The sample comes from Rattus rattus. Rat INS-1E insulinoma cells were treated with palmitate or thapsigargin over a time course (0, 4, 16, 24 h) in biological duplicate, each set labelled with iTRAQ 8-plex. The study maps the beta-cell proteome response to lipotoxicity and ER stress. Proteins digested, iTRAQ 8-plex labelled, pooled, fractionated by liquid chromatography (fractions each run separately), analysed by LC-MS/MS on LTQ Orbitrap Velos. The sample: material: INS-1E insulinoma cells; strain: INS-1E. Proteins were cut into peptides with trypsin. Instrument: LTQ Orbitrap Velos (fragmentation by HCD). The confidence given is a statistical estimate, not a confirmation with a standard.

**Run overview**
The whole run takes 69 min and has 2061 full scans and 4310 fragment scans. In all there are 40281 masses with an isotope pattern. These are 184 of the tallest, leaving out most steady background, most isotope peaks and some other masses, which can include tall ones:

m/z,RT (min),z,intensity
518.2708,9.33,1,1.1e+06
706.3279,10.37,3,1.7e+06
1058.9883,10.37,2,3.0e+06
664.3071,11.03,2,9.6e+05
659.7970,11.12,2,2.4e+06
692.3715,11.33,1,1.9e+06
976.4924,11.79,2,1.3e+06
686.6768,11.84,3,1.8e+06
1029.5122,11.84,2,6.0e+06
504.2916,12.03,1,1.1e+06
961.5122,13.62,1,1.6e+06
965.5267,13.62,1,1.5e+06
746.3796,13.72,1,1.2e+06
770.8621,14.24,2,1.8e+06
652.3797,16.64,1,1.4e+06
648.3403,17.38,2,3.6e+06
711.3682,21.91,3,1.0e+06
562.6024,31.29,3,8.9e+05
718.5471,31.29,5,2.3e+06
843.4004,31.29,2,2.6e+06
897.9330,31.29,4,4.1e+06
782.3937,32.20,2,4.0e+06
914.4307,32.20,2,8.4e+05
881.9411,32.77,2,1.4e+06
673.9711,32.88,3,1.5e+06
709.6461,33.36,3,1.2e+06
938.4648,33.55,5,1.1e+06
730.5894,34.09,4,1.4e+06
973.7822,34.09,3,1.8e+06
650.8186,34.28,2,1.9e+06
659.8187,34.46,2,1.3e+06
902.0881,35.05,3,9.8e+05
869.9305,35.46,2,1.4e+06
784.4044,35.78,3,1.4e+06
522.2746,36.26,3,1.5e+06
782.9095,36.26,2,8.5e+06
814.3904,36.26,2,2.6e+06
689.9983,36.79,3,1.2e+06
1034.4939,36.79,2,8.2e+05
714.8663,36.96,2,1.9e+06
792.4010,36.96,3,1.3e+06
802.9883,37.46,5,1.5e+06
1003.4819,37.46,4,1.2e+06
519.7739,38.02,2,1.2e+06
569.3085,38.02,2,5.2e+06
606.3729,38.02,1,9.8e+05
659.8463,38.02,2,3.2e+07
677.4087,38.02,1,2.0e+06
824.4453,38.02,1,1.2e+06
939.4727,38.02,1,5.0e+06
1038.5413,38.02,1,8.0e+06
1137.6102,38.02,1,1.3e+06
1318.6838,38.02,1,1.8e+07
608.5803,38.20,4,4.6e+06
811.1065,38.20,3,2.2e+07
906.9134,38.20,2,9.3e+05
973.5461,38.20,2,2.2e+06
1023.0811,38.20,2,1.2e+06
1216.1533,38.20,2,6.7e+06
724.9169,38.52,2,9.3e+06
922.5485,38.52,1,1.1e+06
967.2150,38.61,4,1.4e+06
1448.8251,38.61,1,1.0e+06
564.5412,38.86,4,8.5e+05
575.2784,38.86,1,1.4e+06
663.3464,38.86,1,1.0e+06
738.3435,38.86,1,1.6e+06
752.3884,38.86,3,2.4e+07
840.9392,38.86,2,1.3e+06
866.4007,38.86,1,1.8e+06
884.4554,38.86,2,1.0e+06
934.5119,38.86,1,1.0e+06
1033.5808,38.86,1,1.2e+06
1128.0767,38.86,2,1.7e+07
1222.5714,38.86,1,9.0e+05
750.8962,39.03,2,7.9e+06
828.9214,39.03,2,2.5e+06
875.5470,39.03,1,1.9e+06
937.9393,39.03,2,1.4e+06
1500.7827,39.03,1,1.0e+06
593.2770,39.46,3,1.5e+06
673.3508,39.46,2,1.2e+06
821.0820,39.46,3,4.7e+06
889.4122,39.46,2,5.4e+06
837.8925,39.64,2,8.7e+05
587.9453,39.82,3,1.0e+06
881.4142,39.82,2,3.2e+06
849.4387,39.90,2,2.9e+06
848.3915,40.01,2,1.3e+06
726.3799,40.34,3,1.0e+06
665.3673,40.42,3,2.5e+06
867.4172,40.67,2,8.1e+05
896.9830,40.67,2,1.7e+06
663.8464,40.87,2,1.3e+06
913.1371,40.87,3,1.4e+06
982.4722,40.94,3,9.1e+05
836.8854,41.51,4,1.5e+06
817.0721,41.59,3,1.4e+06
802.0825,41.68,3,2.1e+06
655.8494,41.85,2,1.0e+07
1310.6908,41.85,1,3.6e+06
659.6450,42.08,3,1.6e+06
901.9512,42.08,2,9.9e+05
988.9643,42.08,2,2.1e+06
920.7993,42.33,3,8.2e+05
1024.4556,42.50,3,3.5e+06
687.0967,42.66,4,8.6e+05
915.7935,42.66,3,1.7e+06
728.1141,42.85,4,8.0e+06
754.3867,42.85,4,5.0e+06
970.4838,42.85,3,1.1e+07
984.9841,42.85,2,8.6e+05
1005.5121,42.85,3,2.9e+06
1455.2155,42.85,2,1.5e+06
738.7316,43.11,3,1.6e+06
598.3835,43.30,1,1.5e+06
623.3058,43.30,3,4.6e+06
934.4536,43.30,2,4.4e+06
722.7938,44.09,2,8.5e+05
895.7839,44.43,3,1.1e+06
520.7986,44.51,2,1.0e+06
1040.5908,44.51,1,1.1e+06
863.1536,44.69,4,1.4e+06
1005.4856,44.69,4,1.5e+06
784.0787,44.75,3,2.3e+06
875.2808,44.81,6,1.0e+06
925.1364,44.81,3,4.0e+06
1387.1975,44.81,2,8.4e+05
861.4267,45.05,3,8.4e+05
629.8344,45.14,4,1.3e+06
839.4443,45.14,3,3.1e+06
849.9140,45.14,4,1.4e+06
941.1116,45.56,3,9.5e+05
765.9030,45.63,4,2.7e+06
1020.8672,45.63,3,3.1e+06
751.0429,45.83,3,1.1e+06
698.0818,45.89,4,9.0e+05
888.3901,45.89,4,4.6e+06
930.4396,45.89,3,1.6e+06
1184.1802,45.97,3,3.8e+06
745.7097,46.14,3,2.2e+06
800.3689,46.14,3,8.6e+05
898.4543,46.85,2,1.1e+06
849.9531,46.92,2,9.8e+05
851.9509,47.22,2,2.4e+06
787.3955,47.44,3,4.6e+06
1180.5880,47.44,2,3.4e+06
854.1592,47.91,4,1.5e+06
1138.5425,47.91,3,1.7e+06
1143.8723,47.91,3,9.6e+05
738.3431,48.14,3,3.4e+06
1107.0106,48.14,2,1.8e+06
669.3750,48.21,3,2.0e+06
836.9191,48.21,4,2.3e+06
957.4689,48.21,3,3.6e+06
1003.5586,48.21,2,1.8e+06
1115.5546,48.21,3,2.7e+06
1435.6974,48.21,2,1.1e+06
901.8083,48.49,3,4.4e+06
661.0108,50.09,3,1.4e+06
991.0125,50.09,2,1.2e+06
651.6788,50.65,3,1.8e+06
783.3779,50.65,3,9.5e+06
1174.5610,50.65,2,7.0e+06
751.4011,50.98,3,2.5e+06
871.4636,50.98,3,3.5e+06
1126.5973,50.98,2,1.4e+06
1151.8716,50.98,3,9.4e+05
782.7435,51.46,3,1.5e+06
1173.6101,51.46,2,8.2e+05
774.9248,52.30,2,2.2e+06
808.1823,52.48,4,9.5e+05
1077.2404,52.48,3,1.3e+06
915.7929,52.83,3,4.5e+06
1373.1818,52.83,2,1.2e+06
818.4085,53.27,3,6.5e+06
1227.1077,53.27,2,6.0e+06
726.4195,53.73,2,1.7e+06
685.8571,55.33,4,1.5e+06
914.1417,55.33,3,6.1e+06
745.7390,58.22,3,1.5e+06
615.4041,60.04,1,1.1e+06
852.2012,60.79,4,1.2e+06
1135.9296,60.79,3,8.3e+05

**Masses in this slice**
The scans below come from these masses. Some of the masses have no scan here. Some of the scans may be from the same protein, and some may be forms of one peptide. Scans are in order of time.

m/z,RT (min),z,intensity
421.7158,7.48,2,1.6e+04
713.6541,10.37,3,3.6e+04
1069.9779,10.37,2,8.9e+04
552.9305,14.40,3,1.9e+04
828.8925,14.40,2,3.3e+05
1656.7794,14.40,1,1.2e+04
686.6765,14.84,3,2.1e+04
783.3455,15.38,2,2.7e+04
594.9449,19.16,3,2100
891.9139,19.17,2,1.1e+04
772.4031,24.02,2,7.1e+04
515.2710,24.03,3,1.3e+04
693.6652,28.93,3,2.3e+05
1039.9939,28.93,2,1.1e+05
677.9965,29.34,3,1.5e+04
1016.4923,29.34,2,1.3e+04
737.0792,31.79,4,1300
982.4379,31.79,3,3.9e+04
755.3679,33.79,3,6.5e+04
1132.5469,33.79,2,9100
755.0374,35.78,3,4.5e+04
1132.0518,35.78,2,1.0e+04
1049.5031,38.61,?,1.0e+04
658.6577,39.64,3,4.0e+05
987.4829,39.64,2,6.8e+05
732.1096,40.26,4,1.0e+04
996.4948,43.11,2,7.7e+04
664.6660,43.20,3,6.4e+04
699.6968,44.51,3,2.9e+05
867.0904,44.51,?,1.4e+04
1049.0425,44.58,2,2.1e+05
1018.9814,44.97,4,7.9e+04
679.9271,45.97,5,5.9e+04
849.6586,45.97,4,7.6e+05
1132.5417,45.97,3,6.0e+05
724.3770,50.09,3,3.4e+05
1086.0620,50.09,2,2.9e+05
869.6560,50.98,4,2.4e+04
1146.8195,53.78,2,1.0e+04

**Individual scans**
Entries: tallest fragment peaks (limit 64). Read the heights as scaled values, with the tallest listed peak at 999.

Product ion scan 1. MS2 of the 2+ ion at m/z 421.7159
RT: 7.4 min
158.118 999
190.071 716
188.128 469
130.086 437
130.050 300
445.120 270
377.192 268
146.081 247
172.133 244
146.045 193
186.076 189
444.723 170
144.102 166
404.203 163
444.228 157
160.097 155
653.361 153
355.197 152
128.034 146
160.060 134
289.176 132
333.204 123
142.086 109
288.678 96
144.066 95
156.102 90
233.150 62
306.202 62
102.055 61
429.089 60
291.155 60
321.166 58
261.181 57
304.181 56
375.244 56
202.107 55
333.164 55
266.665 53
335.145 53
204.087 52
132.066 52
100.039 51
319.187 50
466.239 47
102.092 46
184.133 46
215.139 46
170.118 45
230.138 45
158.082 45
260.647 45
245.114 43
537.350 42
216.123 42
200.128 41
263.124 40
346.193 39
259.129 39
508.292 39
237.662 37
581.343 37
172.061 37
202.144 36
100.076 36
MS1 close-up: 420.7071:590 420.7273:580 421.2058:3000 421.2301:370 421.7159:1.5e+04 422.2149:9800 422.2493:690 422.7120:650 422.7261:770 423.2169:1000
Sequence: no reliable match

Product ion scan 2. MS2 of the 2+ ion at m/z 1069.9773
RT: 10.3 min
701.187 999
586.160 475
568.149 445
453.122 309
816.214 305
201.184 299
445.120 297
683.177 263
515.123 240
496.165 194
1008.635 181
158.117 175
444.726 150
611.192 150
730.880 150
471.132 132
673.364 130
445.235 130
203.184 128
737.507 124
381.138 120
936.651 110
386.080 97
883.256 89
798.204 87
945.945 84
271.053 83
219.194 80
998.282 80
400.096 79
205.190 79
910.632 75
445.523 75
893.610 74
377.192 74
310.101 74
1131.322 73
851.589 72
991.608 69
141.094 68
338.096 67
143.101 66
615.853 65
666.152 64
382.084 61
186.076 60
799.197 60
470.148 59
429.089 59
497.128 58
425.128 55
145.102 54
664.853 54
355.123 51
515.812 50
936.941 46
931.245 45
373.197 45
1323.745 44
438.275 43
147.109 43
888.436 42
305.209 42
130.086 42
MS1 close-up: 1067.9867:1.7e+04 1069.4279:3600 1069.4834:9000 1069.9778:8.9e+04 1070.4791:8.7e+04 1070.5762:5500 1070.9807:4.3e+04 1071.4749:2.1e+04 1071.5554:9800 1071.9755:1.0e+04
Sequence: (+304.21)-K(+304.21)RDAEDDGEEDDD and a sodium ion in place of a proton (+21.982 Da), position not fixed by the fragments
Probability correct: 90%
Peak labels: {"y2 +D(+21.98)D": 271.053, "y3 +D": 386.080, "y4 +E": 515.123, "y6 +GE": 701.187, "y7 +D": 816.214, "y8 +D": 931.245, "y10 +AE": 1131.322, "b1 +(+304.21)-K(+304.21)": 737.507, "b2 +R": 893.610, "b3 +D": 1008.635, "b6 +AED": 1323.745, "y6-H2O": 683.177, "y7-H2O": 798.204, "b3-NH3": 991.608, "internal-EDD(+21.98)": 382.084, "cleaved tag": 305.209, "y7-H2O M+1": 799.197}

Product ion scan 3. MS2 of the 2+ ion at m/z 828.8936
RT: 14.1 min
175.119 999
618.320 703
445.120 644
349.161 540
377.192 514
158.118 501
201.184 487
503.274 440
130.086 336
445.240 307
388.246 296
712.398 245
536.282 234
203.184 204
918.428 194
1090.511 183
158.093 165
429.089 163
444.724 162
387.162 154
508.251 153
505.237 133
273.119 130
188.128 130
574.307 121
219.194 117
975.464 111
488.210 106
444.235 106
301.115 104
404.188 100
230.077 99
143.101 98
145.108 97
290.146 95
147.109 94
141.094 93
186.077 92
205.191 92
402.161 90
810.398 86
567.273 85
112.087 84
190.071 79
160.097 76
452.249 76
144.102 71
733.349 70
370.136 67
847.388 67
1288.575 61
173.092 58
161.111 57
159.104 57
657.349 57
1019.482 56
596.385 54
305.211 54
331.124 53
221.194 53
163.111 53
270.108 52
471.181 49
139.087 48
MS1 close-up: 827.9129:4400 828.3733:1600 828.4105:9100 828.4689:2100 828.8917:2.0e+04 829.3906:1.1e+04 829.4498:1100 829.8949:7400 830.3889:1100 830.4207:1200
Sequence: (+304.21)-M(+15.99)DATANDITNDR
Probability correct: 99%
Peak labels: {"y1 +R": 175.119, "y2 +D": 290.146, "y3 +N": 404.188, "y4 +T": 505.237, "y5 +I": 618.320, "y6 +D": 733.349, "y7 +N": 847.388, "y8 +A": 918.428, "y9 +T": 1019.482, "y10 +A": 1090.511, "b1 +(+304.21)-M(+15.99)": 452.249, "b2 +D": 567.273, "b5 +ATA": 810.398, "y1-NH3": 158.093, "y2-NH3": 273.119, "y3-NH3": 387.162, "y4-NH3": 488.210, "b2-CH4SO": 503.274, "b3-CH4SO": 574.307, "b7-CH4SO": 975.464, "internal-AND": 301.115, "internal-TND": 331.124, "internal-TAND": 402.161, "R-NH3 immonium": 112.087, "cleaved tag": 305.211}

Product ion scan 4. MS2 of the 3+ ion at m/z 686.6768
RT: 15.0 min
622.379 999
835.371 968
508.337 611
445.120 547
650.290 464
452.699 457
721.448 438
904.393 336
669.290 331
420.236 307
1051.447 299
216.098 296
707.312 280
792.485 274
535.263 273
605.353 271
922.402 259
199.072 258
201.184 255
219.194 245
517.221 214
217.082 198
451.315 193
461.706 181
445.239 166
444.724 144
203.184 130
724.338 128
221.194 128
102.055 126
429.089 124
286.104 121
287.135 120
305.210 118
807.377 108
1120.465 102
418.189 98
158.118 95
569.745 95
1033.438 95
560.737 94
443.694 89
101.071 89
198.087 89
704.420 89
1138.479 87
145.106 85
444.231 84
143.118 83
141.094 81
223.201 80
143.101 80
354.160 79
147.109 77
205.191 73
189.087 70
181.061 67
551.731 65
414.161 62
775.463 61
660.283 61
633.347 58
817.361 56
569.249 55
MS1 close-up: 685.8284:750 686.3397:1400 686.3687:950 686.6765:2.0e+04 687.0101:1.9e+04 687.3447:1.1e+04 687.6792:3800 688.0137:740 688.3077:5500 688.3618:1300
Sequence: (+304.21)-DDDGQSESQAVNGK(+304.21)
Probability correct: 99%
Peak labels: {"y1 +K(+304.21)": 451.315, "y2 +G": 508.337, "y3 +N": 622.379, "y4 +V": 721.448, "y5 +A": 792.485, "b1 +(+304.21)-D": 420.236, "b2 +D": 535.263, "b3 +D": 650.290, "b4 +G": 707.312, "b5 +Q": 835.371, "b6 +S": 922.402, "b7 +E": 1051.447, "b8 +S": 1138.479, "y3-NH3": 605.353, "y4-NH3": 704.420, "y5-NH3": 775.463, "b5-H2O": 817.361, "b6-H2O": 904.393, "b7-H2O": 1033.438, "b8-H2O": 1120.465, "a5": 807.377, "internal-SE-CO": 189.087, "internal-QS-H2O": 198.087, "internal-SE-H2O": 199.072, "internal-QS": 216.098, "internal-SE": 217.082, "internal-SQA": 287.135, "Q immonium": 101.071, "E immonium": 102.055, "cleaved tag": 305.210}

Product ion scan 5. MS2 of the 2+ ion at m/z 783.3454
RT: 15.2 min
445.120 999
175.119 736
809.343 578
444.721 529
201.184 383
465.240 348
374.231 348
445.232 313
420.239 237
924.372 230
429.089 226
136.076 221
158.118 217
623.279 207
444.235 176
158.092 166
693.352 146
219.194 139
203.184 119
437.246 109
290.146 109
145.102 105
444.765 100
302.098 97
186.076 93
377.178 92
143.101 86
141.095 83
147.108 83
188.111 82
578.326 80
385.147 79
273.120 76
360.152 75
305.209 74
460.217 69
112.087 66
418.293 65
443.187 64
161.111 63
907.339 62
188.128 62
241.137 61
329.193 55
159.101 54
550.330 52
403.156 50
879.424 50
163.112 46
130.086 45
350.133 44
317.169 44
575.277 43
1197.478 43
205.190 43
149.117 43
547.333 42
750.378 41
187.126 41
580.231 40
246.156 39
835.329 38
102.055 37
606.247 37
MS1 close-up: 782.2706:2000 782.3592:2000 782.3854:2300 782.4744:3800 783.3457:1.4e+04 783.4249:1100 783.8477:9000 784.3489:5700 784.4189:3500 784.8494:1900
Sequence: unidentified

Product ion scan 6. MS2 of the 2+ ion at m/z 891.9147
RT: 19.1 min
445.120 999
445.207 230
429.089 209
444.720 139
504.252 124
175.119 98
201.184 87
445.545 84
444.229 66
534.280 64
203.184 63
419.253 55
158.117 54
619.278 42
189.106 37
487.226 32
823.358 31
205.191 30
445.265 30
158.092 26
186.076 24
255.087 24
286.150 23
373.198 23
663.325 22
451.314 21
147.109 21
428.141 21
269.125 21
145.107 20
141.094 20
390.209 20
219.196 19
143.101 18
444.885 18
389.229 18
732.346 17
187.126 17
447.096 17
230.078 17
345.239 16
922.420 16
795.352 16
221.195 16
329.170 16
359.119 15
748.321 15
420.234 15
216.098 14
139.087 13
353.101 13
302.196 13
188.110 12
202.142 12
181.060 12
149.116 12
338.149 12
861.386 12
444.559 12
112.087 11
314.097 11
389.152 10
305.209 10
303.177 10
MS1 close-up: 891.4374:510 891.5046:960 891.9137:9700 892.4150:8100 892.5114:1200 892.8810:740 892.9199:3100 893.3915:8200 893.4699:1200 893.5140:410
Sequence: (+304.21)-NDEC(+57.02)VLEDNSQR
Probability correct: 99%
Peak labels: {"y1 +R": 175.119, "y2 +Q": 303.177, "y3 +S": 390.209, "y4 +N": 504.252, "y5 +D": 619.278, "y6 +E": 748.321, "b1 +(+304.21)-N": 419.253, "b2 +D": 534.280, "b3 +E": 663.325, "b4 +C(+57.02)": 823.358, "b5 +V": 922.420, "y1-NH3": 158.092, "y2-NH3": 286.150, "y4-NH3": 487.226, "a4": 795.352, "R-NH3 immonium": 112.087, "cleaved tag": 305.209}

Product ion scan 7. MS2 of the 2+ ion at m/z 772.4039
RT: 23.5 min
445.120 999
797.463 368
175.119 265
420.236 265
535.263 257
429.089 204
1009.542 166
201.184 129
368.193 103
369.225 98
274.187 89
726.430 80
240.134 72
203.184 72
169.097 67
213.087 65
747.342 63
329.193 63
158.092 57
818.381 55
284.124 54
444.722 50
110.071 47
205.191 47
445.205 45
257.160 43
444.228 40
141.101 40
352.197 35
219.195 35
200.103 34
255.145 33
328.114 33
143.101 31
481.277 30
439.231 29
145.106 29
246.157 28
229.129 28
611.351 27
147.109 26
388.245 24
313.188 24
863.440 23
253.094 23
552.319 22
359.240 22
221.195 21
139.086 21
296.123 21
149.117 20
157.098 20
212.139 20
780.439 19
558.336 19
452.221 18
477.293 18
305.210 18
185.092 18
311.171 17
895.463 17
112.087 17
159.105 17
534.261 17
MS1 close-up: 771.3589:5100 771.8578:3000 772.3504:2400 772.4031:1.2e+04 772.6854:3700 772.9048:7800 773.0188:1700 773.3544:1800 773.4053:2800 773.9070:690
Sequence: (+304.21)-DDPDAPAAQLAR
Probability correct: 99%
Peak labels: {"y1 +R": 175.119, "y2 +A": 246.157, "y3 +L": 359.240, "y5 +AQ": 558.336, "y7 +PA": 726.430, "y8 +A": 797.463, "y10 +PD": 1009.542, "b1 +(+304.21)-D": 420.236, "b2 +D": 535.263, "b4 +PD": 747.342, "b5 +A": 818.381, "y1-NH3": 158.092, "y2-NH3": 229.129, "y8-NH3": 780.439, "y9-NH3": 895.463, "internal-APA": 240.134, "internal-PDA": 284.124, "internal-APAA": 311.171, "internal-AQL": 313.188, "internal-DPD": 328.114, "internal-PAAQ": 368.193, "internal-PDAPA": 452.221, "internal-PAAQL": 481.277, "internal-PAAQLA": 552.319, "R-NH3 immonium": 112.087, "cleaved tag": 305.210}

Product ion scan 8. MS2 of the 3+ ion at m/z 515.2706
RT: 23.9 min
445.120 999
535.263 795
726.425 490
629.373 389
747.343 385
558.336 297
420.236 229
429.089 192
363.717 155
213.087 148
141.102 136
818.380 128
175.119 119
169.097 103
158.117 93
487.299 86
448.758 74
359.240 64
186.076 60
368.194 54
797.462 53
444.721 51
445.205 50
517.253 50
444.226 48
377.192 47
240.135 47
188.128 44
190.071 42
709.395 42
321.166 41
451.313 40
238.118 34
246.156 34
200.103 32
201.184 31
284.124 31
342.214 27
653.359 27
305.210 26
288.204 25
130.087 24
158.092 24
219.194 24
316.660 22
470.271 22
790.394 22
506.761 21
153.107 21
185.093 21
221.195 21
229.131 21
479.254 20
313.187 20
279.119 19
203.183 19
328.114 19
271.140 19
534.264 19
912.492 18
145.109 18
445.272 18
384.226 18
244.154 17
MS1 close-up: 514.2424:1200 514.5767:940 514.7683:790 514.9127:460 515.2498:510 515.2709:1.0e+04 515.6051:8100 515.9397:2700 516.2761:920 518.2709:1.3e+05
The same neutral mass as scan 7, at another charge and at about the same time. Shared peaks include that scan's b4, b5, y1, y2, y3, y5, y7 and y8.
Sequence: (+304.21)-DDPDAPAAQLAR
Probability correct: 99%
Peak labels: {"y1 +R": 175.119, "y2 +A": 246.156, "y3 +L": 359.240, "y4 +Q": 487.299, "y4²⁺": 244.154, "y5 +A": 558.336, "y6 +A": 629.373, "y7 +P": 726.425, "y7²⁺": 363.717, "y8 +A": 797.462, "y9 +D": 912.492, "b1 +(+304.21)-D": 420.236, "b2 +D": 535.263, "b4 +PD": 747.343, "b5 +A": 818.380, "y1-NH3": 158.092, "y2-NH3": 229.131, "y3-NH3": 342.214, "y4-NH3": 470.271, "y7-NH3": 709.395, "b2-H2O": 517.253, "a5": 790.394, "internal-AP-CO": 141.102, "internal-AP": 169.097, "internal-DP-CO": 185.093, "internal-AQ": 200.103, "internal-DP": 213.087, "internal-APA": 240.135, "internal-AAQ": 271.140, "internal-PDA": 284.124, "internal-AQL": 313.187, "internal-DPD": 328.114, "internal-PAAQ": 368.194, "internal-AAQL": 384.226, "cleaved tag": 305.210}

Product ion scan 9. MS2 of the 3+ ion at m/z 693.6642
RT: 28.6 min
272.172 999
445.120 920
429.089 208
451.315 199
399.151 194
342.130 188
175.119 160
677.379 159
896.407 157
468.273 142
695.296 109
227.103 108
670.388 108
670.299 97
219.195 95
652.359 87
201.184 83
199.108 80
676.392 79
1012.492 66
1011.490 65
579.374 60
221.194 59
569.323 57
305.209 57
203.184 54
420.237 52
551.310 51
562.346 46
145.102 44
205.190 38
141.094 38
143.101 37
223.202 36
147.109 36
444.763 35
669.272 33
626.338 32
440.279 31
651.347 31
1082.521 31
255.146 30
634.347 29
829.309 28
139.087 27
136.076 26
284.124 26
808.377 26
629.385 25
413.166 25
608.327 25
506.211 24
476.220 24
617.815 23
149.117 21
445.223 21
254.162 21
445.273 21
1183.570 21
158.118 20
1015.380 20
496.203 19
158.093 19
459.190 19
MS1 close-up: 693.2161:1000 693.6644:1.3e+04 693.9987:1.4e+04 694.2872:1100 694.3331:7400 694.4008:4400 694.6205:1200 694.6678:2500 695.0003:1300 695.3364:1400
Sequence: (+304.21)-YTTPEDATPEPGEDPR
Probability correct: 99%
Peak labels: {"y1 +R": 175.119, "y2 +P": 272.172, "y6": 670.299, "y8 +PE": 896.407, "b1 +(+304.21)-Y": 468.273, "b2 +T": 569.323, "b6": 1011.490, "b7 +A": 1082.521, "b8 +T": 1183.570, "y1-NH3": 158.093, "y2-H2O": 254.162, "y2-NH3": 255.146, "b2-H2O": 551.310, "b3-H2O": 652.359, "a1": 440.279, "internal-EPG": 284.124, "internal-PED": 342.130, "internal-PGED": 399.151, "internal-PEDA": 413.166, "internal-PGEDP": 496.203, "Y immonium": 136.076, "cleaved tag": 305.209, "b6 M+1": 1012.492}

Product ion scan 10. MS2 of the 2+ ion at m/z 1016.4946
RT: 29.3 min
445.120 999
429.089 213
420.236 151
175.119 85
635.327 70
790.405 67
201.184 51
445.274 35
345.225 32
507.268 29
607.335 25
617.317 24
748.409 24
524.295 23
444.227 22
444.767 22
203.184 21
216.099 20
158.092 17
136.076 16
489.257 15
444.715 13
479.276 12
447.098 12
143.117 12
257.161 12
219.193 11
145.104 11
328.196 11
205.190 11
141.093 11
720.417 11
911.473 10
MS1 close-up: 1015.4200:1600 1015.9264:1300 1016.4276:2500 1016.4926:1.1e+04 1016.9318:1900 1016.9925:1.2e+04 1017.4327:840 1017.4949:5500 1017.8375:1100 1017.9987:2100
Sequence: (+304.21)-DSQIYSEDTGGTEAVR
Probability correct: 99%
Peak labels: {"y1 +R": 175.119, "y3 +AV": 345.225, "y8": 790.405, "b1 +(+304.21)-D": 420.236, "b2 +S": 507.268, "b3 +Q": 635.327, "b4 +I": 748.409, "b5 +Y": 911.473, "y1-NH3": 158.092, "y2-NH3": 257.161, "y3-NH3": 328.196, "b2-H2O": 489.257, "b3-H2O": 617.317, "a2": 479.276, "a3": 607.335, "a4": 720.417, "internal-TGG": 216.099, "Y immonium": 136.076}

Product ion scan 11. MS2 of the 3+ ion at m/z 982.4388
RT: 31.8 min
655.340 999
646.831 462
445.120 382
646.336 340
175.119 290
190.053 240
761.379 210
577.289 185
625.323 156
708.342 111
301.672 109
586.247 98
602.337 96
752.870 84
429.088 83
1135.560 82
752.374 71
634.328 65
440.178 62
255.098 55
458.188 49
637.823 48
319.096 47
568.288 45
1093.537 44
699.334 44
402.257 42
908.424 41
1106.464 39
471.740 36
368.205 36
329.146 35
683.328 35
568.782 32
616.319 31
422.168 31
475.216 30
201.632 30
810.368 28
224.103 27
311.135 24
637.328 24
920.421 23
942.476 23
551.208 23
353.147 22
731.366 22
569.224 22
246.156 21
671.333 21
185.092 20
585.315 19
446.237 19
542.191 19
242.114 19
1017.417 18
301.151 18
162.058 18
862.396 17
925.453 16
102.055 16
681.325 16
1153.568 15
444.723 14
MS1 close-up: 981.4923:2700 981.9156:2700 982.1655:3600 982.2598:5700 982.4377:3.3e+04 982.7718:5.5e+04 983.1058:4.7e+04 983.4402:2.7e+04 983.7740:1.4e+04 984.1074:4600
Sequence: (+42.01)-M(+15.99)EPSGSEQLYEDPDPGGRPQDAEARR
Probability correct: 90%
Peak labels: {"y1 +R": 175.119, "y3 +AR": 402.257, "y3²⁺": 201.632, "y5 +AE": 602.337, "y5²⁺": 301.672, "y8 +PQD": 942.476, "y8²⁺": 471.740, "y12²⁺": 655.340, "y14²⁺ +PD": 761.379, "b1 +(+42.01)-M(+15.99)": 190.053, "b2 +E": 319.096, "b9": 1017.417, "y5-NH3": 585.315, "y8-NH3": 925.453, "y12-H2O²⁺": 646.336, "y12-NH3²⁺": 646.831, "y14-H2O²⁺": 752.374, "y14-NH3²⁺": 752.870, "b2-CH4SO": 255.098, "b5-H2O": 542.191, "b20-NH3²⁺": 1106.464, "a1": 162.058, "internal-PS": 185.092, "internal-PSG-H2O": 224.103, "internal-PSG": 242.114, "internal-PSGS": 329.146, "internal-PGGR": 368.205, "internal-PSGSE": 458.188, "internal-PSGSEQ": 586.247, "E immonium": 102.055}

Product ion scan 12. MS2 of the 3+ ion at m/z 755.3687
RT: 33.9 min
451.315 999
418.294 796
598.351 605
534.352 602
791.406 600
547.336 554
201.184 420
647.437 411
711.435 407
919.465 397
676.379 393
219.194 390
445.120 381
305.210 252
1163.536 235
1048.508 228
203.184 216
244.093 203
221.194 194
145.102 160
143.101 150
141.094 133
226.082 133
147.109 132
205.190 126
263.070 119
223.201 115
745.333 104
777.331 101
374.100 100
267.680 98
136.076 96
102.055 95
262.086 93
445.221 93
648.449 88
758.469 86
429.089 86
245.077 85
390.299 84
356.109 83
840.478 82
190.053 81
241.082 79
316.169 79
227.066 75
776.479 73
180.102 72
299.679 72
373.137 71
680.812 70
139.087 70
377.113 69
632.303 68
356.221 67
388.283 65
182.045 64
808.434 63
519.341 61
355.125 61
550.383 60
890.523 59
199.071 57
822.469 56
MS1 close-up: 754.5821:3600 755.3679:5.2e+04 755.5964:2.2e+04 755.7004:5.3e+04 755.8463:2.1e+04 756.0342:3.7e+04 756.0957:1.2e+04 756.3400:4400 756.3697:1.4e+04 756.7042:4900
Sequence: (+304.21)-LEEDQEDM(+15.99)NELM(+15.99)K(+304.21)
Probability correct: 99%
Peak labels: {"y1 +K(+304.21)": 451.315, "y2 +M(+15.99)": 598.351, "y2²⁺": 299.679, "y3 +L": 711.435, "y3²⁺": 356.221, "y4 +E": 840.478, "b1 +(+304.21)-L": 418.294, "b2 +E": 547.336, "b3 +E": 676.379, "b4 +D": 791.406, "b5 +Q": 919.465, "b6 +E": 1048.508, "b7 +D": 1163.536, "y2-CH4SO": 534.352, "y2-CH4SO²⁺": 267.680, "y3-CH4SO": 647.437, "y4-CH4SO": 776.479, "y4-H2O": 822.469, "y5-CH4SO": 890.523, "a1": 390.299, "a2": 519.341, "internal-ED-H2O": 227.066, "internal-DQ": 244.093, "internal-ED": 245.077, "internal-M(+15.99)N": 262.086, "internal-DM(+15.99)": 263.070, "internal-EDQ-H2O": 355.125, "internal-EDQ": 373.137, "internal-DM(+15.99)N": 377.113, "E immonium": 102.055, "cleaved tag": 305.210, "y3-CH4SO M+1": 648.449}

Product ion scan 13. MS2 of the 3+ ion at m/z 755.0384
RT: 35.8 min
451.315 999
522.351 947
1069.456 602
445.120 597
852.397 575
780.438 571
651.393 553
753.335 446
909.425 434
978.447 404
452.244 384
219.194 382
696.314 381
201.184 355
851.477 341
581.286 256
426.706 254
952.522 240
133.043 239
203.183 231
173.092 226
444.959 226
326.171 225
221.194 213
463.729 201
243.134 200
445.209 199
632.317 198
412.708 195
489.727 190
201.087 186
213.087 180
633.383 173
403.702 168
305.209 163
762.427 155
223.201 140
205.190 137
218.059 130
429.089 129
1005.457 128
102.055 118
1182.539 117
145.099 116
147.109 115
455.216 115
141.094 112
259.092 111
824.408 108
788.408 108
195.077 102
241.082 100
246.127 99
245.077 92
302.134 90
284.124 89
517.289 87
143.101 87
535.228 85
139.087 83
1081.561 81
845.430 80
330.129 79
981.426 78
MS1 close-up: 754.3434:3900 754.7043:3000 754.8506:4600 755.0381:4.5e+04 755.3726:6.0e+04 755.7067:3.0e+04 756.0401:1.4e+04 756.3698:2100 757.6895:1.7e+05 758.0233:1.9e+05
Sequence: (+304.21)-M(+15.99)EDGVGC(+57.02)LETAEEAK(+304.21)
Probability correct: 99%
Peak labels: {"y1 +K(+304.21)": 451.315, "y2 +A": 522.351, "y3 +E": 651.393, "y4 +E": 780.438, "y5 +A": 851.477, "y6 +T": 952.522, "y7 +E": 1081.561, "b1 +(+304.21)-M(+15.99)": 452.244, "b2 +E": 581.286, "b3 +D": 696.314, "b4 +G": 753.335, "b5 +V": 852.397, "b6 +G": 909.425, "b7 +C(+57.02)": 1069.456, "b8 +L": 1182.539, "y3-H2O": 633.383, "y4-H2O": 762.427, "b2-CH4SO": 517.289, "b3-CH4SO": 632.317, "b5-CH4SO": 788.408, "b6-CH4SO": 845.430, "b7-CH4SO": 1005.457, "a5": 824.408, "internal-TA-CO": 145.099, "internal-TA": 173.092, "internal-AE": 201.087, "internal-GC(+57.02)": 218.059, "internal-EE-H2O": 241.082, "internal-LE": 243.134, "internal-ED": 245.077, "internal-EE": 259.092, "internal-ETA-H2O": 284.124, "internal-ETA": 302.134, "internal-AEE": 330.129, "E immonium": 102.055, "C(cam) immonium": 133.043, "cleaved tag": 305.209}

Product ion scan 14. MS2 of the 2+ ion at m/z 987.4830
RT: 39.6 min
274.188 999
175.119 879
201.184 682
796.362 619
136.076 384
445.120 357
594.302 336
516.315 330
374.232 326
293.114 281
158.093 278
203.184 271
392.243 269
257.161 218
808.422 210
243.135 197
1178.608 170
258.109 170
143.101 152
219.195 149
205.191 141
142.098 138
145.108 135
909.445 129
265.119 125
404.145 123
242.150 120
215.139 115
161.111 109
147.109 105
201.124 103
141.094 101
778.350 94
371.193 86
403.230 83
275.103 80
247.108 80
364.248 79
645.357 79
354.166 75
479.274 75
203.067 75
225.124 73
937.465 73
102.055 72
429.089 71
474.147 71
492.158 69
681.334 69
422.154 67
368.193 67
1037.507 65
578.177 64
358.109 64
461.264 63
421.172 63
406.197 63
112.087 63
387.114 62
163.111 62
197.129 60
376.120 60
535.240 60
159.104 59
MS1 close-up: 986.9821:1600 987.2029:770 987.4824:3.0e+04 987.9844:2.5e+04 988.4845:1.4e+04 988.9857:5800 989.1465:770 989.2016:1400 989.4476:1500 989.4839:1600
Sequence: (+304.21)-SSDSDLQEYELEVR
Probability correct: 99%
Peak labels: {"y1 +R": 175.119, "y2 +V": 274.188, "y3 +E": 403.230, "y4 +L": 516.315, "y5 +E": 645.357, "y6 +Y": 808.422, "y7 +E": 937.465, "y9 +LQ": 1178.608, "b1 +(+304.21)-S": 392.243, "b2 +S": 479.274, "b3 +D": 594.302, "b4 +S": 681.334, "b5 +D": 796.362, "b6 +L": 909.445, "b7 +Q": 1037.507, "y1-NH3": 158.093, "y2-NH3": 257.161, "b2-H2O": 461.264, "b5-H2O": 778.350, "a1": 364.248, "internal-SD": 203.067, "internal-EL-CO": 215.139, "internal-EL-H2O": 225.124, "internal-LQ": 242.150, "internal-EL": 243.135, "internal-QE": 258.109, "internal-EY-CO": 265.119, "internal-EY-H2O": 275.103, "internal-EY": 293.114, "internal-LQE": 371.193, "internal-EYE-H2O": 404.145, "internal-YEL": 406.197, "internal-QEY": 421.172, "internal-EYE": 422.154, "internal-EYEL": 535.240, "E immonium": 102.055, "R-NH3 immonium": 112.087, "Y immonium": 136.076}

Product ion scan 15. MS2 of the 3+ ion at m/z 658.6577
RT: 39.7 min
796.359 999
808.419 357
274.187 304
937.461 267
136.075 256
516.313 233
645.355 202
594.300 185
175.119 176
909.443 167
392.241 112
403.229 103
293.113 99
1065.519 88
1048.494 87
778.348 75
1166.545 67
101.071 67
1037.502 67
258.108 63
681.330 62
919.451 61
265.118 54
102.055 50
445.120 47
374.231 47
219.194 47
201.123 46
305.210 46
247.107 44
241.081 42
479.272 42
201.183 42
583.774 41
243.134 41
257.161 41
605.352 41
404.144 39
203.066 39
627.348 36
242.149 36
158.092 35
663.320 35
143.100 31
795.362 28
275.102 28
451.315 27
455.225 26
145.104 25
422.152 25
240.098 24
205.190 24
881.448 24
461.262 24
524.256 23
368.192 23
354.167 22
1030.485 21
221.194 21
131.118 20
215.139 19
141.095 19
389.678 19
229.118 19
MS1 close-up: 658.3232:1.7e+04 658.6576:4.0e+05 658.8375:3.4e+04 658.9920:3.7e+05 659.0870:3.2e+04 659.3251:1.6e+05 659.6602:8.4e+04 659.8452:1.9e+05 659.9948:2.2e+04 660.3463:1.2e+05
Same neutral mass as scan 14, at another charge and at about the same time. Recurring here: that scan's b7, y1, y2, y3, y4, y5, y6 and y7.
Sequence: (+304.21)-SSDSDLQEYELEVR
Probability correct: 99%
Peak labels: {"y1 +R": 175.119, "y2 +V": 274.187, "y3 +E": 403.229, "y4 +L": 516.313, "y5 +E": 645.355, "y6 +Y": 808.419, "y7 +E": 937.461, "y8 +Q": 1065.519, "b1 +(+304.21)-S": 392.241, "b2 +S": 479.272, "b3 +D": 594.300, "b4 +S": 681.330, "b5 +D": 796.359, "b6 +L": 909.443, "b7 +Q": 1037.502, "b8 +E": 1166.545, "y1-NH3": 158.092, "y2-NH3": 257.161, "y5-H2O": 627.348, "y7-H2O": 919.451, "y8-NH3": 1048.494, "y8-H2O²⁺": 524.256, "b2-H2O": 461.262, "b4-H2O": 663.320, "b5-H2O": 778.348, "a6": 881.448, "internal-DL-CO": 201.123, "internal-SD": 203.066, "internal-EL-CO": 215.139, "internal-DL": 229.118, "internal-QE-H2O": 240.098, "internal-LQ": 242.149, "internal-EL": 243.134, "internal-QE": 258.108, "internal-EY-CO": 265.118, "internal-EY-H2O": 275.102, "internal-EY": 293.113, "internal-EYE-H2O": 404.144, "internal-EYE": 422.152, "Q immonium": 101.071, "E immonium": 102.055, "Y immonium": 136.075, "cleaved tag": 305.210}

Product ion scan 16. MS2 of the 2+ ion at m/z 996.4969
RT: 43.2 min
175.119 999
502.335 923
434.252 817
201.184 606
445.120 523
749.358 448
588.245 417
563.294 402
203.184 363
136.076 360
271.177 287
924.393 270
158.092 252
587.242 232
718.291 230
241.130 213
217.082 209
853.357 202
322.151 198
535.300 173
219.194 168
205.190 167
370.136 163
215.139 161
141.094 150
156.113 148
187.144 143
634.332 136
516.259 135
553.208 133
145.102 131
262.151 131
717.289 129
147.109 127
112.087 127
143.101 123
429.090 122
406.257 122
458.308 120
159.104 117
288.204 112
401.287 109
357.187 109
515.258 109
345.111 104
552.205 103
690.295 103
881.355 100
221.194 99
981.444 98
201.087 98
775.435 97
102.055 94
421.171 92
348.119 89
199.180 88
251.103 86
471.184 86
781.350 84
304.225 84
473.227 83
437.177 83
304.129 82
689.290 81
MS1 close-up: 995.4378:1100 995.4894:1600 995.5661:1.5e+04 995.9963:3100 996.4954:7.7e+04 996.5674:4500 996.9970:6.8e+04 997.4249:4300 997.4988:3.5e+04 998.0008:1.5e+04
Sequence: (+304.21)-EEADYSAFGTDTLIR
Probability correct: 99%
Peak labels: {"y1 +R": 175.119, "y2 +I": 288.204, "y3 +L": 401.287, "y4 +T": 502.335, "y7 +GTD": 775.435, "b1 +(+304.21)-E": 434.252, "b2 +E": 563.294, "b3 +A": 634.332, "b4 +D": 749.358, "y1-NH3": 158.092, "y2-NH3": 271.177, "b6-H2O": 981.444, "a1": 406.257, "a2": 535.300, "internal-TL-CO": 187.144, "internal-EA": 201.087, "internal-TL": 215.139, "internal-TD": 217.082, "internal-YS": 251.103, "internal-FGTD": 421.171, "E immonium": 102.055, "R-NH3 immonium": 112.087, "Y immonium": 136.076}

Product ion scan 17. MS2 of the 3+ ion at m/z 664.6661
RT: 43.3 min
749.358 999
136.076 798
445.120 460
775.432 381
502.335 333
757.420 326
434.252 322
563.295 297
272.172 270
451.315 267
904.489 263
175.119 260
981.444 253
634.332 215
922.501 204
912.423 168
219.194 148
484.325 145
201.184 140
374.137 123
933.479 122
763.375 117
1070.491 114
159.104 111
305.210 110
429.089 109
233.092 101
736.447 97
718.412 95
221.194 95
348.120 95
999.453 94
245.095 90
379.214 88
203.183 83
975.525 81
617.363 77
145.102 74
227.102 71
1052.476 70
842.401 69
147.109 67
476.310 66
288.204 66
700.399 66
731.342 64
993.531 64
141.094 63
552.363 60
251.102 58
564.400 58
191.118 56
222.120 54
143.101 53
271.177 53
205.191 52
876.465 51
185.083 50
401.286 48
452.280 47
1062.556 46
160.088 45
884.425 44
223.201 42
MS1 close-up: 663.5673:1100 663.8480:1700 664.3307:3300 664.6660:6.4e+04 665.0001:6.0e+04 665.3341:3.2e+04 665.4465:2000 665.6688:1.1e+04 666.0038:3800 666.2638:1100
Same neutral mass as scan 16, at another charge and at about the same time. Recurring here: scan 16's b2, b3, b4, y1, y2, y3, y4 and y7.
Sequence: (+304.21)-EEADYSAFGTDTLIR
Probability correct: 99%
Peak labels: {"y1 +R": 175.119, "y2 +I": 288.204, "y3 +L": 401.286, "y4 +T": 502.335, "y5 +D": 617.363, "y6 +T": 718.412, "y7 +G": 775.432, "y8 +F": 922.501, "y9 +A": 993.531, "b1 +(+304.21)-E": 434.252, "b2 +E": 563.295, "b3 +A": 634.332, "b4 +D": 749.358, "b5 +Y": 912.423, "b6 +S": 999.453, "b7 +A": 1070.491, "y2-NH3": 271.177, "y4-H2O": 484.325, "y6-H2O": 700.399, "y7-H2O": 757.420, "y7-H2O²⁺": 379.214, "y8-H2O": 904.489, "y9-H2O": 975.525, "y10-H2O": 1062.556, "b4-H2O": 731.342, "b6-H2O": 981.444, "b7-H2O": 1052.476, "a5": 884.425, "internal-YS-H2O": 233.092, "internal-YS": 251.102, "Y immonium": 136.076, "cleaved tag": 305.210}

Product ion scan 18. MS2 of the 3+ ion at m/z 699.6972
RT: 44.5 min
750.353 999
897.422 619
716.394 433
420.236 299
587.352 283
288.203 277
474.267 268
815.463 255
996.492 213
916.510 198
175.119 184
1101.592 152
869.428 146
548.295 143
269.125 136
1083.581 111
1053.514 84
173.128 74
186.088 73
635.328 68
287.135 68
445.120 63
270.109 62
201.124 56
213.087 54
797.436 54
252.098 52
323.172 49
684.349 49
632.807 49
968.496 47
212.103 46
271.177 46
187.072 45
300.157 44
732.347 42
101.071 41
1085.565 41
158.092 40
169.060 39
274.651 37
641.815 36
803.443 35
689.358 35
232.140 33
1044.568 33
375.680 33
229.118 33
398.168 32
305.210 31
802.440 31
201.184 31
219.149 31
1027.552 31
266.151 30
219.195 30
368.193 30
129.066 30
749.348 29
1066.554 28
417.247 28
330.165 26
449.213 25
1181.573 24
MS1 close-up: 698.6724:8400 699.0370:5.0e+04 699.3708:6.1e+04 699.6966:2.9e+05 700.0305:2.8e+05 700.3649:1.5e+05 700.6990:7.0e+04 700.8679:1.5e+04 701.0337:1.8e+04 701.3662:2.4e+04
Sequence: (+304.21)-DQSDFVGQTVELGELR
Probability correct: 99%
Peak labels: {"y1 +R": 175.119, "y2 +L": 288.203, "y3 +E": 417.247, "y4 +G": 474.267, "y5 +L": 587.352, "y6 +E": 716.394, "y7 +V": 815.463, "y8 +T": 916.510, "y9 +Q": 1044.568, "y10 +G": 1101.592, "b1 +(+304.21)-D": 420.236, "b2 +Q": 548.295, "b3 +S": 635.328, "b4 +D": 750.353, "b5 +F": 897.422, "b6 +V": 996.492, "b7 +G": 1053.514, "b8 +Q": 1181.573, "y1-NH3": 158.092, "y2-NH3": 271.177, "y10-H2O": 1083.581, "b4-H2O": 732.347, "a5": 869.428, "a6": 968.496, "internal-GE-H2O": 169.060, "internal-TV-CO": 173.128, "internal-GQ": 186.088, "internal-GE": 187.072, "internal-TV": 201.124, "internal-VE": 229.118, "internal-GQT-H2O": 269.125, "internal-GQT": 287.135, "internal-ELG": 300.157, "internal-TVE": 330.165, "Q immonium": 101.071, "cleaved tag": 305.210}

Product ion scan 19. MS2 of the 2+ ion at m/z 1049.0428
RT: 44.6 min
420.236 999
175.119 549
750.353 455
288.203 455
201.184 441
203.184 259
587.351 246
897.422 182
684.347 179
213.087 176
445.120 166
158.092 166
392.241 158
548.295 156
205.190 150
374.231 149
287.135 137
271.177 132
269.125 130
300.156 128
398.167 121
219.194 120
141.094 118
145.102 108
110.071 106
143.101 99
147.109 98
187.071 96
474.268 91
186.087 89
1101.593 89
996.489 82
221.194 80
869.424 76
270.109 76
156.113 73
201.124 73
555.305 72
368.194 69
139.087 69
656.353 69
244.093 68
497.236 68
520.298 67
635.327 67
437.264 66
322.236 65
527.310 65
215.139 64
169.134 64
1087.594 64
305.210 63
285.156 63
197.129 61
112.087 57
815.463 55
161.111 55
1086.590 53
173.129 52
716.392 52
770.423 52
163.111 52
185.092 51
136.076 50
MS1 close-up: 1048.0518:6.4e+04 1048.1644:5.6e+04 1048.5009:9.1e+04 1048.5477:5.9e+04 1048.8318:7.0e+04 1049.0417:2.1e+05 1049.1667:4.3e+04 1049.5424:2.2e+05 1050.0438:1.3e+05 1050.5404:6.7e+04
Same neutral mass as scan 18, at another charge and at about the same time. Recurring here: that scan's b6, y1, y2, y4, y5, y6, y7 and y10.
Sequence: (+304.21)-DQSDFVGQTVELGELR
Probability correct: 99%
Peak labels: {"y1 +R": 175.119, "y2 +L": 288.203, "y4 +GE": 474.268, "y5 +L": 587.351, "y6 +E": 716.392, "y7 +V": 815.463, "y10 +GQT": 1101.593, "b1 +(+304.21)-D": 420.236, "b2 +Q": 548.295, "b3 +S": 635.327, "b4 +D": 750.353, "b5 +F": 897.422, "b6 +V": 996.489, "y1-NH3": 158.092, "y2-NH3": 271.177, "a1": 392.241, "a2": 520.298, "a5": 869.424, "internal-TV-CO": 173.129, "internal-GQ": 186.087, "internal-GE": 187.071, "internal-TV": 201.124, "internal-GQT-H2O": 269.125, "internal-VGQ": 285.156, "internal-GQT": 287.135, "internal-ELG": 300.156, "R-NH3 immonium": 112.087, "cleaved tag": 305.210}

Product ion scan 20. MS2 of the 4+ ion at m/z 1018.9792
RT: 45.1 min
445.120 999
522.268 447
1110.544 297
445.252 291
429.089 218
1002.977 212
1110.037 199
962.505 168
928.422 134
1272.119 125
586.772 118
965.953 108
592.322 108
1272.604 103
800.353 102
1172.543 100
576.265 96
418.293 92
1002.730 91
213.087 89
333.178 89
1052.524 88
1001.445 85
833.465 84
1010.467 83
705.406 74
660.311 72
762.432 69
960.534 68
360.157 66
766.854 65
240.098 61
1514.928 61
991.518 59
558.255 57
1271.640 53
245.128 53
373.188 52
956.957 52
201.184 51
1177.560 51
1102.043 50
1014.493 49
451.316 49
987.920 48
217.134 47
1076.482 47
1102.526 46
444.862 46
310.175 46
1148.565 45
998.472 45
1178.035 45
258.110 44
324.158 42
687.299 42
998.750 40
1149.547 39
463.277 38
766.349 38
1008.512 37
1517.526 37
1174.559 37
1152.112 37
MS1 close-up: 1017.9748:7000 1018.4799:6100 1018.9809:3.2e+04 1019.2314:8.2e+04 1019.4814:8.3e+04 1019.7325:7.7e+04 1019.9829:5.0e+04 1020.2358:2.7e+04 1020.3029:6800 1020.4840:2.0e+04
Sequence: (+304.21)-SAELGAEGEEQESVVQRDPPEPDFPFQYDPSYR
Probability correct: 90%
Peak labels: {"y4": 522.268, "y6 +YD": 800.353, "y7 +Q": 928.422, "y9 +PF": 1172.543, "y9²⁺": 586.772, "y10²⁺ +F": 660.311, "y12²⁺ +PD": 766.349, "b2 +(+304.21)-SA": 463.277, "b3 +E": 592.322, "b4 +L": 705.406, "b5 +G": 762.432, "b6 +A": 833.465, "b7 +E": 962.505, "b9 +GE": 1148.565, "b17²⁺": 1052.524, "b18²⁺ +D": 1110.037, "b21²⁺ +PPE": 1271.640, "b19-H2O²⁺": 1149.547, "p-H2O⁴⁺": 1014.493, "internal-GAE-H2O": 240.098, "internal-GAE": 258.110, "internal-PPE": 324.158, "internal-PDF": 360.157, "internal-PFQ": 373.188, "y12²⁺ M+1": 766.854, "b18²⁺ M+1": 1110.544}

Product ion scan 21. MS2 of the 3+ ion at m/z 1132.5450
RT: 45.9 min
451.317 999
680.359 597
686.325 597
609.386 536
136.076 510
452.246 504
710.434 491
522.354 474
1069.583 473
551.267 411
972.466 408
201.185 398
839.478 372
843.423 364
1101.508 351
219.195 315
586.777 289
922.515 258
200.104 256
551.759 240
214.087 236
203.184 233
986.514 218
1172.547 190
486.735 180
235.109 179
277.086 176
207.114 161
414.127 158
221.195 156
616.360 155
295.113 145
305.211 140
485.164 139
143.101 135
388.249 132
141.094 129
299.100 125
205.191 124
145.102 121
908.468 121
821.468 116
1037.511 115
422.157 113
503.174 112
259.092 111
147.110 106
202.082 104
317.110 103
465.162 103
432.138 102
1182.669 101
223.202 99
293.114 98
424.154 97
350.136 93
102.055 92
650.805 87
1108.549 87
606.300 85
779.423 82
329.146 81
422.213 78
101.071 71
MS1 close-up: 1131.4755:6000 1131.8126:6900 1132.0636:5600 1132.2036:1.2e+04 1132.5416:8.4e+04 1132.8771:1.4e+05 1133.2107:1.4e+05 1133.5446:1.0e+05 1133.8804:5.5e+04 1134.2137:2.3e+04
Sequence: (+304.21)-M(+15.99)VEYEEAQAYADDNSLLFM(+15.99)ETSAK(+304.21)
Probability correct: 99%
Peak labels: {"y1 +K(+304.21)": 451.317, "y2 +A": 522.354, "y3 +S": 609.386, "y4 +T": 710.434, "y5 +E": 839.478, "y6 +M(+15.99)": 986.514, "b1 +(+304.21)-M(+15.99)": 452.246, "b3 +VE": 680.359, "b4 +Y": 843.423, "b5 +E": 972.466, "b6 +E": 1101.508, "b7 +A": 1172.547, "y5-H2O": 821.468, "y6-CH4SO": 922.515, "y7-CH4SO": 1069.583, "y8-CH4SO": 1182.669, "b3-CH4SO": 616.360, "b4-CH4SO": 779.423, "b5-CH4SO": 908.468, "b6-CH4SO": 1037.511, "b7-CH4SO": 1108.549, "internal-AQ": 200.104, "internal-NS": 202.082, "internal-AY-CO": 207.114, "internal-AY": 235.109, "internal-EE": 259.092, "internal-M(+15.99)E": 277.086, "internal-EY": 293.114, "internal-FM(+15.99)": 295.113, "internal-DNS-H2O": 299.100, "internal-DNS": 317.110, "internal-EAQ": 329.146, "internal-YAD": 350.136, "internal-EYE": 422.157, "internal-FM(+15.99)E": 424.154, "internal-DDNS": 432.138, "internal-YADD": 465.162, "Q immonium": 101.071, "E immonium": 102.055, "Y immonium": 136.076, "cleaved tag": 305.211}

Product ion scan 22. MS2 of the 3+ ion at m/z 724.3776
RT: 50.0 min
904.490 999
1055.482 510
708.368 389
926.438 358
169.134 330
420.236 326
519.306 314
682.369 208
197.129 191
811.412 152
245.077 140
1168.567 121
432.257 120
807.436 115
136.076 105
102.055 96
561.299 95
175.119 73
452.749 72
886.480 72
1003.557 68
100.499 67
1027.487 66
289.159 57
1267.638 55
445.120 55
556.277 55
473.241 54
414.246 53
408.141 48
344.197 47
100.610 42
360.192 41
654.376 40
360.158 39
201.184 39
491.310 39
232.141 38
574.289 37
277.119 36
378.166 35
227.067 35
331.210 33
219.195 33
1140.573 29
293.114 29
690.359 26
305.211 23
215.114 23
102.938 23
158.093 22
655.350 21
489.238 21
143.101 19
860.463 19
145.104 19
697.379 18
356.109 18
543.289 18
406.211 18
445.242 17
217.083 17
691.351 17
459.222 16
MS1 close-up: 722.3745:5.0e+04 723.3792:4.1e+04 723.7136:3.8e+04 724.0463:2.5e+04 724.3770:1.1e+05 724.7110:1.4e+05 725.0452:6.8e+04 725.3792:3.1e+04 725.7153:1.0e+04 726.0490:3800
Sequence: (+304.21)-DVYEDELVPVFETVGR
Probability correct: 99%
Peak labels: {"y1 +R": 175.119, "y2 +G": 232.141, "y3 +V": 331.210, "y4 +T": 432.257, "y5 +E": 561.299, "y6 +F": 708.368, "y7 +V": 807.436, "y8 +P": 904.490, "y8²⁺": 452.749, "y9 +V": 1003.557, "b1 +(+304.21)-D": 420.236, "b2 +V": 519.306, "b3 +Y": 682.369, "b4 +E": 811.412, "b5 +D": 926.438, "b6 +E": 1055.482, "b7 +L": 1168.567, "b8 +V": 1267.638, "y1-NH3": 158.093, "y2-NH3": 215.114, "y4-H2O": 414.246, "y5-H2O": 543.289, "y6-H2O": 690.359, "y8-H2O": 886.480, "a2": 491.310, "a3": 654.376, "a6": 1027.487, "a7": 1140.573, "internal-VP-CO": 169.134, "internal-VP": 197.129, "internal-ED-CO": 217.083, "internal-ED-H2O": 227.067, "internal-ED": 245.077, "internal-FE": 277.119, "internal-YE": 293.114, "internal-PVF": 344.197, "internal-FET-H2O": 360.158, "internal-FET": 378.166, "internal-YED": 408.141, "internal-PVFE": 473.241, "internal-PVFET": 574.289, "E immonium": 102.055, "Y immonium": 136.076, "cleaved tag": 305.211, "y6-H2O M+1": 691.351}

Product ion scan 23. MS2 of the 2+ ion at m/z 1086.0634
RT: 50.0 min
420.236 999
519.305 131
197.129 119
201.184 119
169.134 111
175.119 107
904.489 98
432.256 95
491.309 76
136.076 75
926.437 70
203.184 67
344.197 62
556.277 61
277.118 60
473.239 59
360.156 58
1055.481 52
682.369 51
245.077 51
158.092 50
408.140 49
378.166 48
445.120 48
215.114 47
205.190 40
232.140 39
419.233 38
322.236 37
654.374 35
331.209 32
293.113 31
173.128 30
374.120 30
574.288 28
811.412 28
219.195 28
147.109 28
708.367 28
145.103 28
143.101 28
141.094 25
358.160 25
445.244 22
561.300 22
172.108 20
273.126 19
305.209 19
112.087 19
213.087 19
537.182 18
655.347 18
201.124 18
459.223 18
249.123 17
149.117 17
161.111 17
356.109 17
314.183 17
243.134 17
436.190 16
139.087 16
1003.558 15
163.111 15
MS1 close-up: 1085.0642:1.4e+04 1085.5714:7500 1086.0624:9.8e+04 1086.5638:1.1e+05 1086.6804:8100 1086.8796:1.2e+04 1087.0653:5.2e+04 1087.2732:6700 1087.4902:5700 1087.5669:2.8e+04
The same neutral mass as scan 22, at another charge and at about the same time. The peaks in common include scan 22's y1, y2, y3, y4, y5, y6, y8 and y9.
Sequence: (+304.21)-DVYEDELVPVFETVGR
Probability correct: 99%
Peak labels: {"y1 +R": 175.119, "y2 +G": 232.140, "y3 +V": 331.209, "y4 +T": 432.256, "y5 +E": 561.300, "y6 +F": 708.367, "y8 +PV": 904.489, "y9 +V": 1003.558, "b1 +(+304.21)-D": 420.236, "b2 +V": 519.305, "b3 +Y": 682.369, "b4 +E": 811.412, "b5 +D": 926.437, "b6 +E": 1055.481, "y1-NH3": 158.092, "y2-NH3": 215.114, "y3-NH3": 314.183, "a2": 491.309, "a3": 654.374, "internal-VP-CO": 169.134, "internal-TV-CO": 173.128, "internal-VP": 197.129, "internal-TV": 201.124, "internal-EL": 243.134, "internal-ED": 245.077, "internal-FE-CO": 249.123, "internal-FE": 277.118, "internal-YE": 293.113, "internal-PVF": 344.197, "internal-EDE-H2O": 356.109, "internal-DEL": 358.160, "internal-FET-H2O": 360.156, "internal-EDE": 374.120, "internal-FET": 378.166, "internal-YED": 408.140, "internal-PVFE": 473.239, "internal-YEDE": 537.182, "internal-PVFET": 574.288, "R-NH3 immonium": 112.087, "Y immonium": 136.076, "cleaved tag": 305.209}

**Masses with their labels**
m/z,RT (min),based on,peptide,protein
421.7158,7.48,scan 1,not assigned,-
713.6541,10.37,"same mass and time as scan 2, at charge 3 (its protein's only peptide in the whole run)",(+304.21)-K(+304.21)RDAEDDGEEDDD with a sodium ion in place of a proton (+21.982 Da); the site is not settled,Anp32e (rests on one peptide)
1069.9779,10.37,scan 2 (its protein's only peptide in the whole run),(+304.21)-K(+304.21)RDAEDDGEEDDD + a sodium ion in place of a proton (+21.982 Da) (site open),Anp32e (rests on one peptide)
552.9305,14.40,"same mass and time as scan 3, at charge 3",(+304.21)-M(+15.99)DATANDITNDR,Pdia4
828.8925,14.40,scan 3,(+304.21)-M(+15.99)DATANDITNDR,Pdia4
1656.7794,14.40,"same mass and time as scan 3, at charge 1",(+304.21)-M(+15.99)DATANDITNDR,Pdia4
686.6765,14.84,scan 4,(+304.21)-DDDGQSESQAVNGK(+304.21),Chga
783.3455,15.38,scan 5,not assigned,-
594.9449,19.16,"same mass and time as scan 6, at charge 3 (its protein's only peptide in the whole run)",(+304.21)-NDEC(+57.02)VLEDNSQR,Macf1 (rests on one peptide)
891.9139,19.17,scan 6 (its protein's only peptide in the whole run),(+304.21)-NDEC(+57.02)VLEDNSQR,Macf1 (rests on one peptide)
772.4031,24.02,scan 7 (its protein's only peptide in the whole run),(+304.21)-DDPDAPAAQLAR,Pcsk1n (rests on one peptide)
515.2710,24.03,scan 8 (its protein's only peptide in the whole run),(+304.21)-DDPDAPAAQLAR,Pcsk1n (rests on one peptide)
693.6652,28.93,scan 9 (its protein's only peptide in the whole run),(+304.21)-YTTPEDATPEPGEDPR,Gnas (rests on one peptide)
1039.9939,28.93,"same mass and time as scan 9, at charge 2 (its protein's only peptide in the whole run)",(+304.21)-YTTPEDATPEPGEDPR,Gnas (rests on one peptide)
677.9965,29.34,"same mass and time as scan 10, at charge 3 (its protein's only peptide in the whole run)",(+304.21)-DSQIYSEDTGGTEAVR,Gba2 (rests on one peptide)
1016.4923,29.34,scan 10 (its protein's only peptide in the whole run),(+304.21)-DSQIYSEDTGGTEAVR,Gba2 (rests on one peptide)
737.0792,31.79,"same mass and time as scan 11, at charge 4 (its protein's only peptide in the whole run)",(+42.01)-M(+15.99)EPSGSEQLYEDPDPGGRPQDAEARR,Tmcc1 (rests on one peptide)
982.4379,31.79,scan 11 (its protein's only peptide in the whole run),(+42.01)-M(+15.99)EPSGSEQLYEDPDPGGRPQDAEARR,Tmcc1 (rests on one peptide)
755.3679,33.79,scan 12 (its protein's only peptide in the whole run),(+304.21)-LEEDQEDM(+15.99)NELM(+15.99)K(+304.21),Myo18a (rests on one peptide)
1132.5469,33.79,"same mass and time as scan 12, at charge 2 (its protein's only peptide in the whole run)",(+304.21)-LEEDQEDM(+15.99)NELM(+15.99)K(+304.21),Myo18a (rests on one peptide)
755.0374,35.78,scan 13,(+304.21)-M(+15.99)EDGVGC(+57.02)LETAEEAK(+304.21),Myh9
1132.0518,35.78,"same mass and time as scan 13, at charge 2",(+304.21)-M(+15.99)EDGVGC(+57.02)LETAEEAK(+304.21),Myh9
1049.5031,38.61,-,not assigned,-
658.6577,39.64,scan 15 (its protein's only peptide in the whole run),(+304.21)-SSDSDLQEYELEVR,Fndc3b (rests on one peptide)
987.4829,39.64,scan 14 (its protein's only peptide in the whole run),(+304.21)-SSDSDLQEYELEVR,Fndc3b (rests on one peptide)
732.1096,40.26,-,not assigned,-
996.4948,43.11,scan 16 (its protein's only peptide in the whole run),(+304.21)-EEADYSAFGTDTLIR,Pard6b (rests on one peptide)
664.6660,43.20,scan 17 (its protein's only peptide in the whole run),(+304.21)-EEADYSAFGTDTLIR,Pard6b (rests on one peptide)
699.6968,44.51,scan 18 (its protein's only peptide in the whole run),(+304.21)-DQSDFVGQTVELGELR,Gak (rests on one peptide)
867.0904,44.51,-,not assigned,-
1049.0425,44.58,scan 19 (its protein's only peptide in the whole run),(+304.21)-DQSDFVGQTVELGELR,Gak (rests on one peptide)
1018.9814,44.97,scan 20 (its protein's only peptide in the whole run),(+304.21)-SAELGAEGEEQESVVQRDPPEPDFPFQYDPSYR,Gprasp2 (rests on one peptide)
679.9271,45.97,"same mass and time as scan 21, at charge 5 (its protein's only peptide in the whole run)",(+304.21)-M(+15.99)VEYEEAQAYADDNSLLFM(+15.99)ETSAK(+304.21),Rab5b (rests on one peptide)
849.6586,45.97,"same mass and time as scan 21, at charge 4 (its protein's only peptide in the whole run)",(+304.21)-M(+15.99)VEYEEAQAYADDNSLLFM(+15.99)ETSAK(+304.21),Rab5b (rests on one peptide)
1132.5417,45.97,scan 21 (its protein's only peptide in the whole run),(+304.21)-M(+15.99)VEYEEAQAYADDNSLLFM(+15.99)ETSAK(+304.21),Rab5b (rests on one peptide)
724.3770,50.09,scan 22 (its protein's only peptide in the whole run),(+304.21)-DVYEDELVPVFETVGR,Rbm47 (rests on one peptide)
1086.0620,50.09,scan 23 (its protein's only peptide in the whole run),(+304.21)-DVYEDELVPVFETVGR,Rbm47 (rests on one peptide)
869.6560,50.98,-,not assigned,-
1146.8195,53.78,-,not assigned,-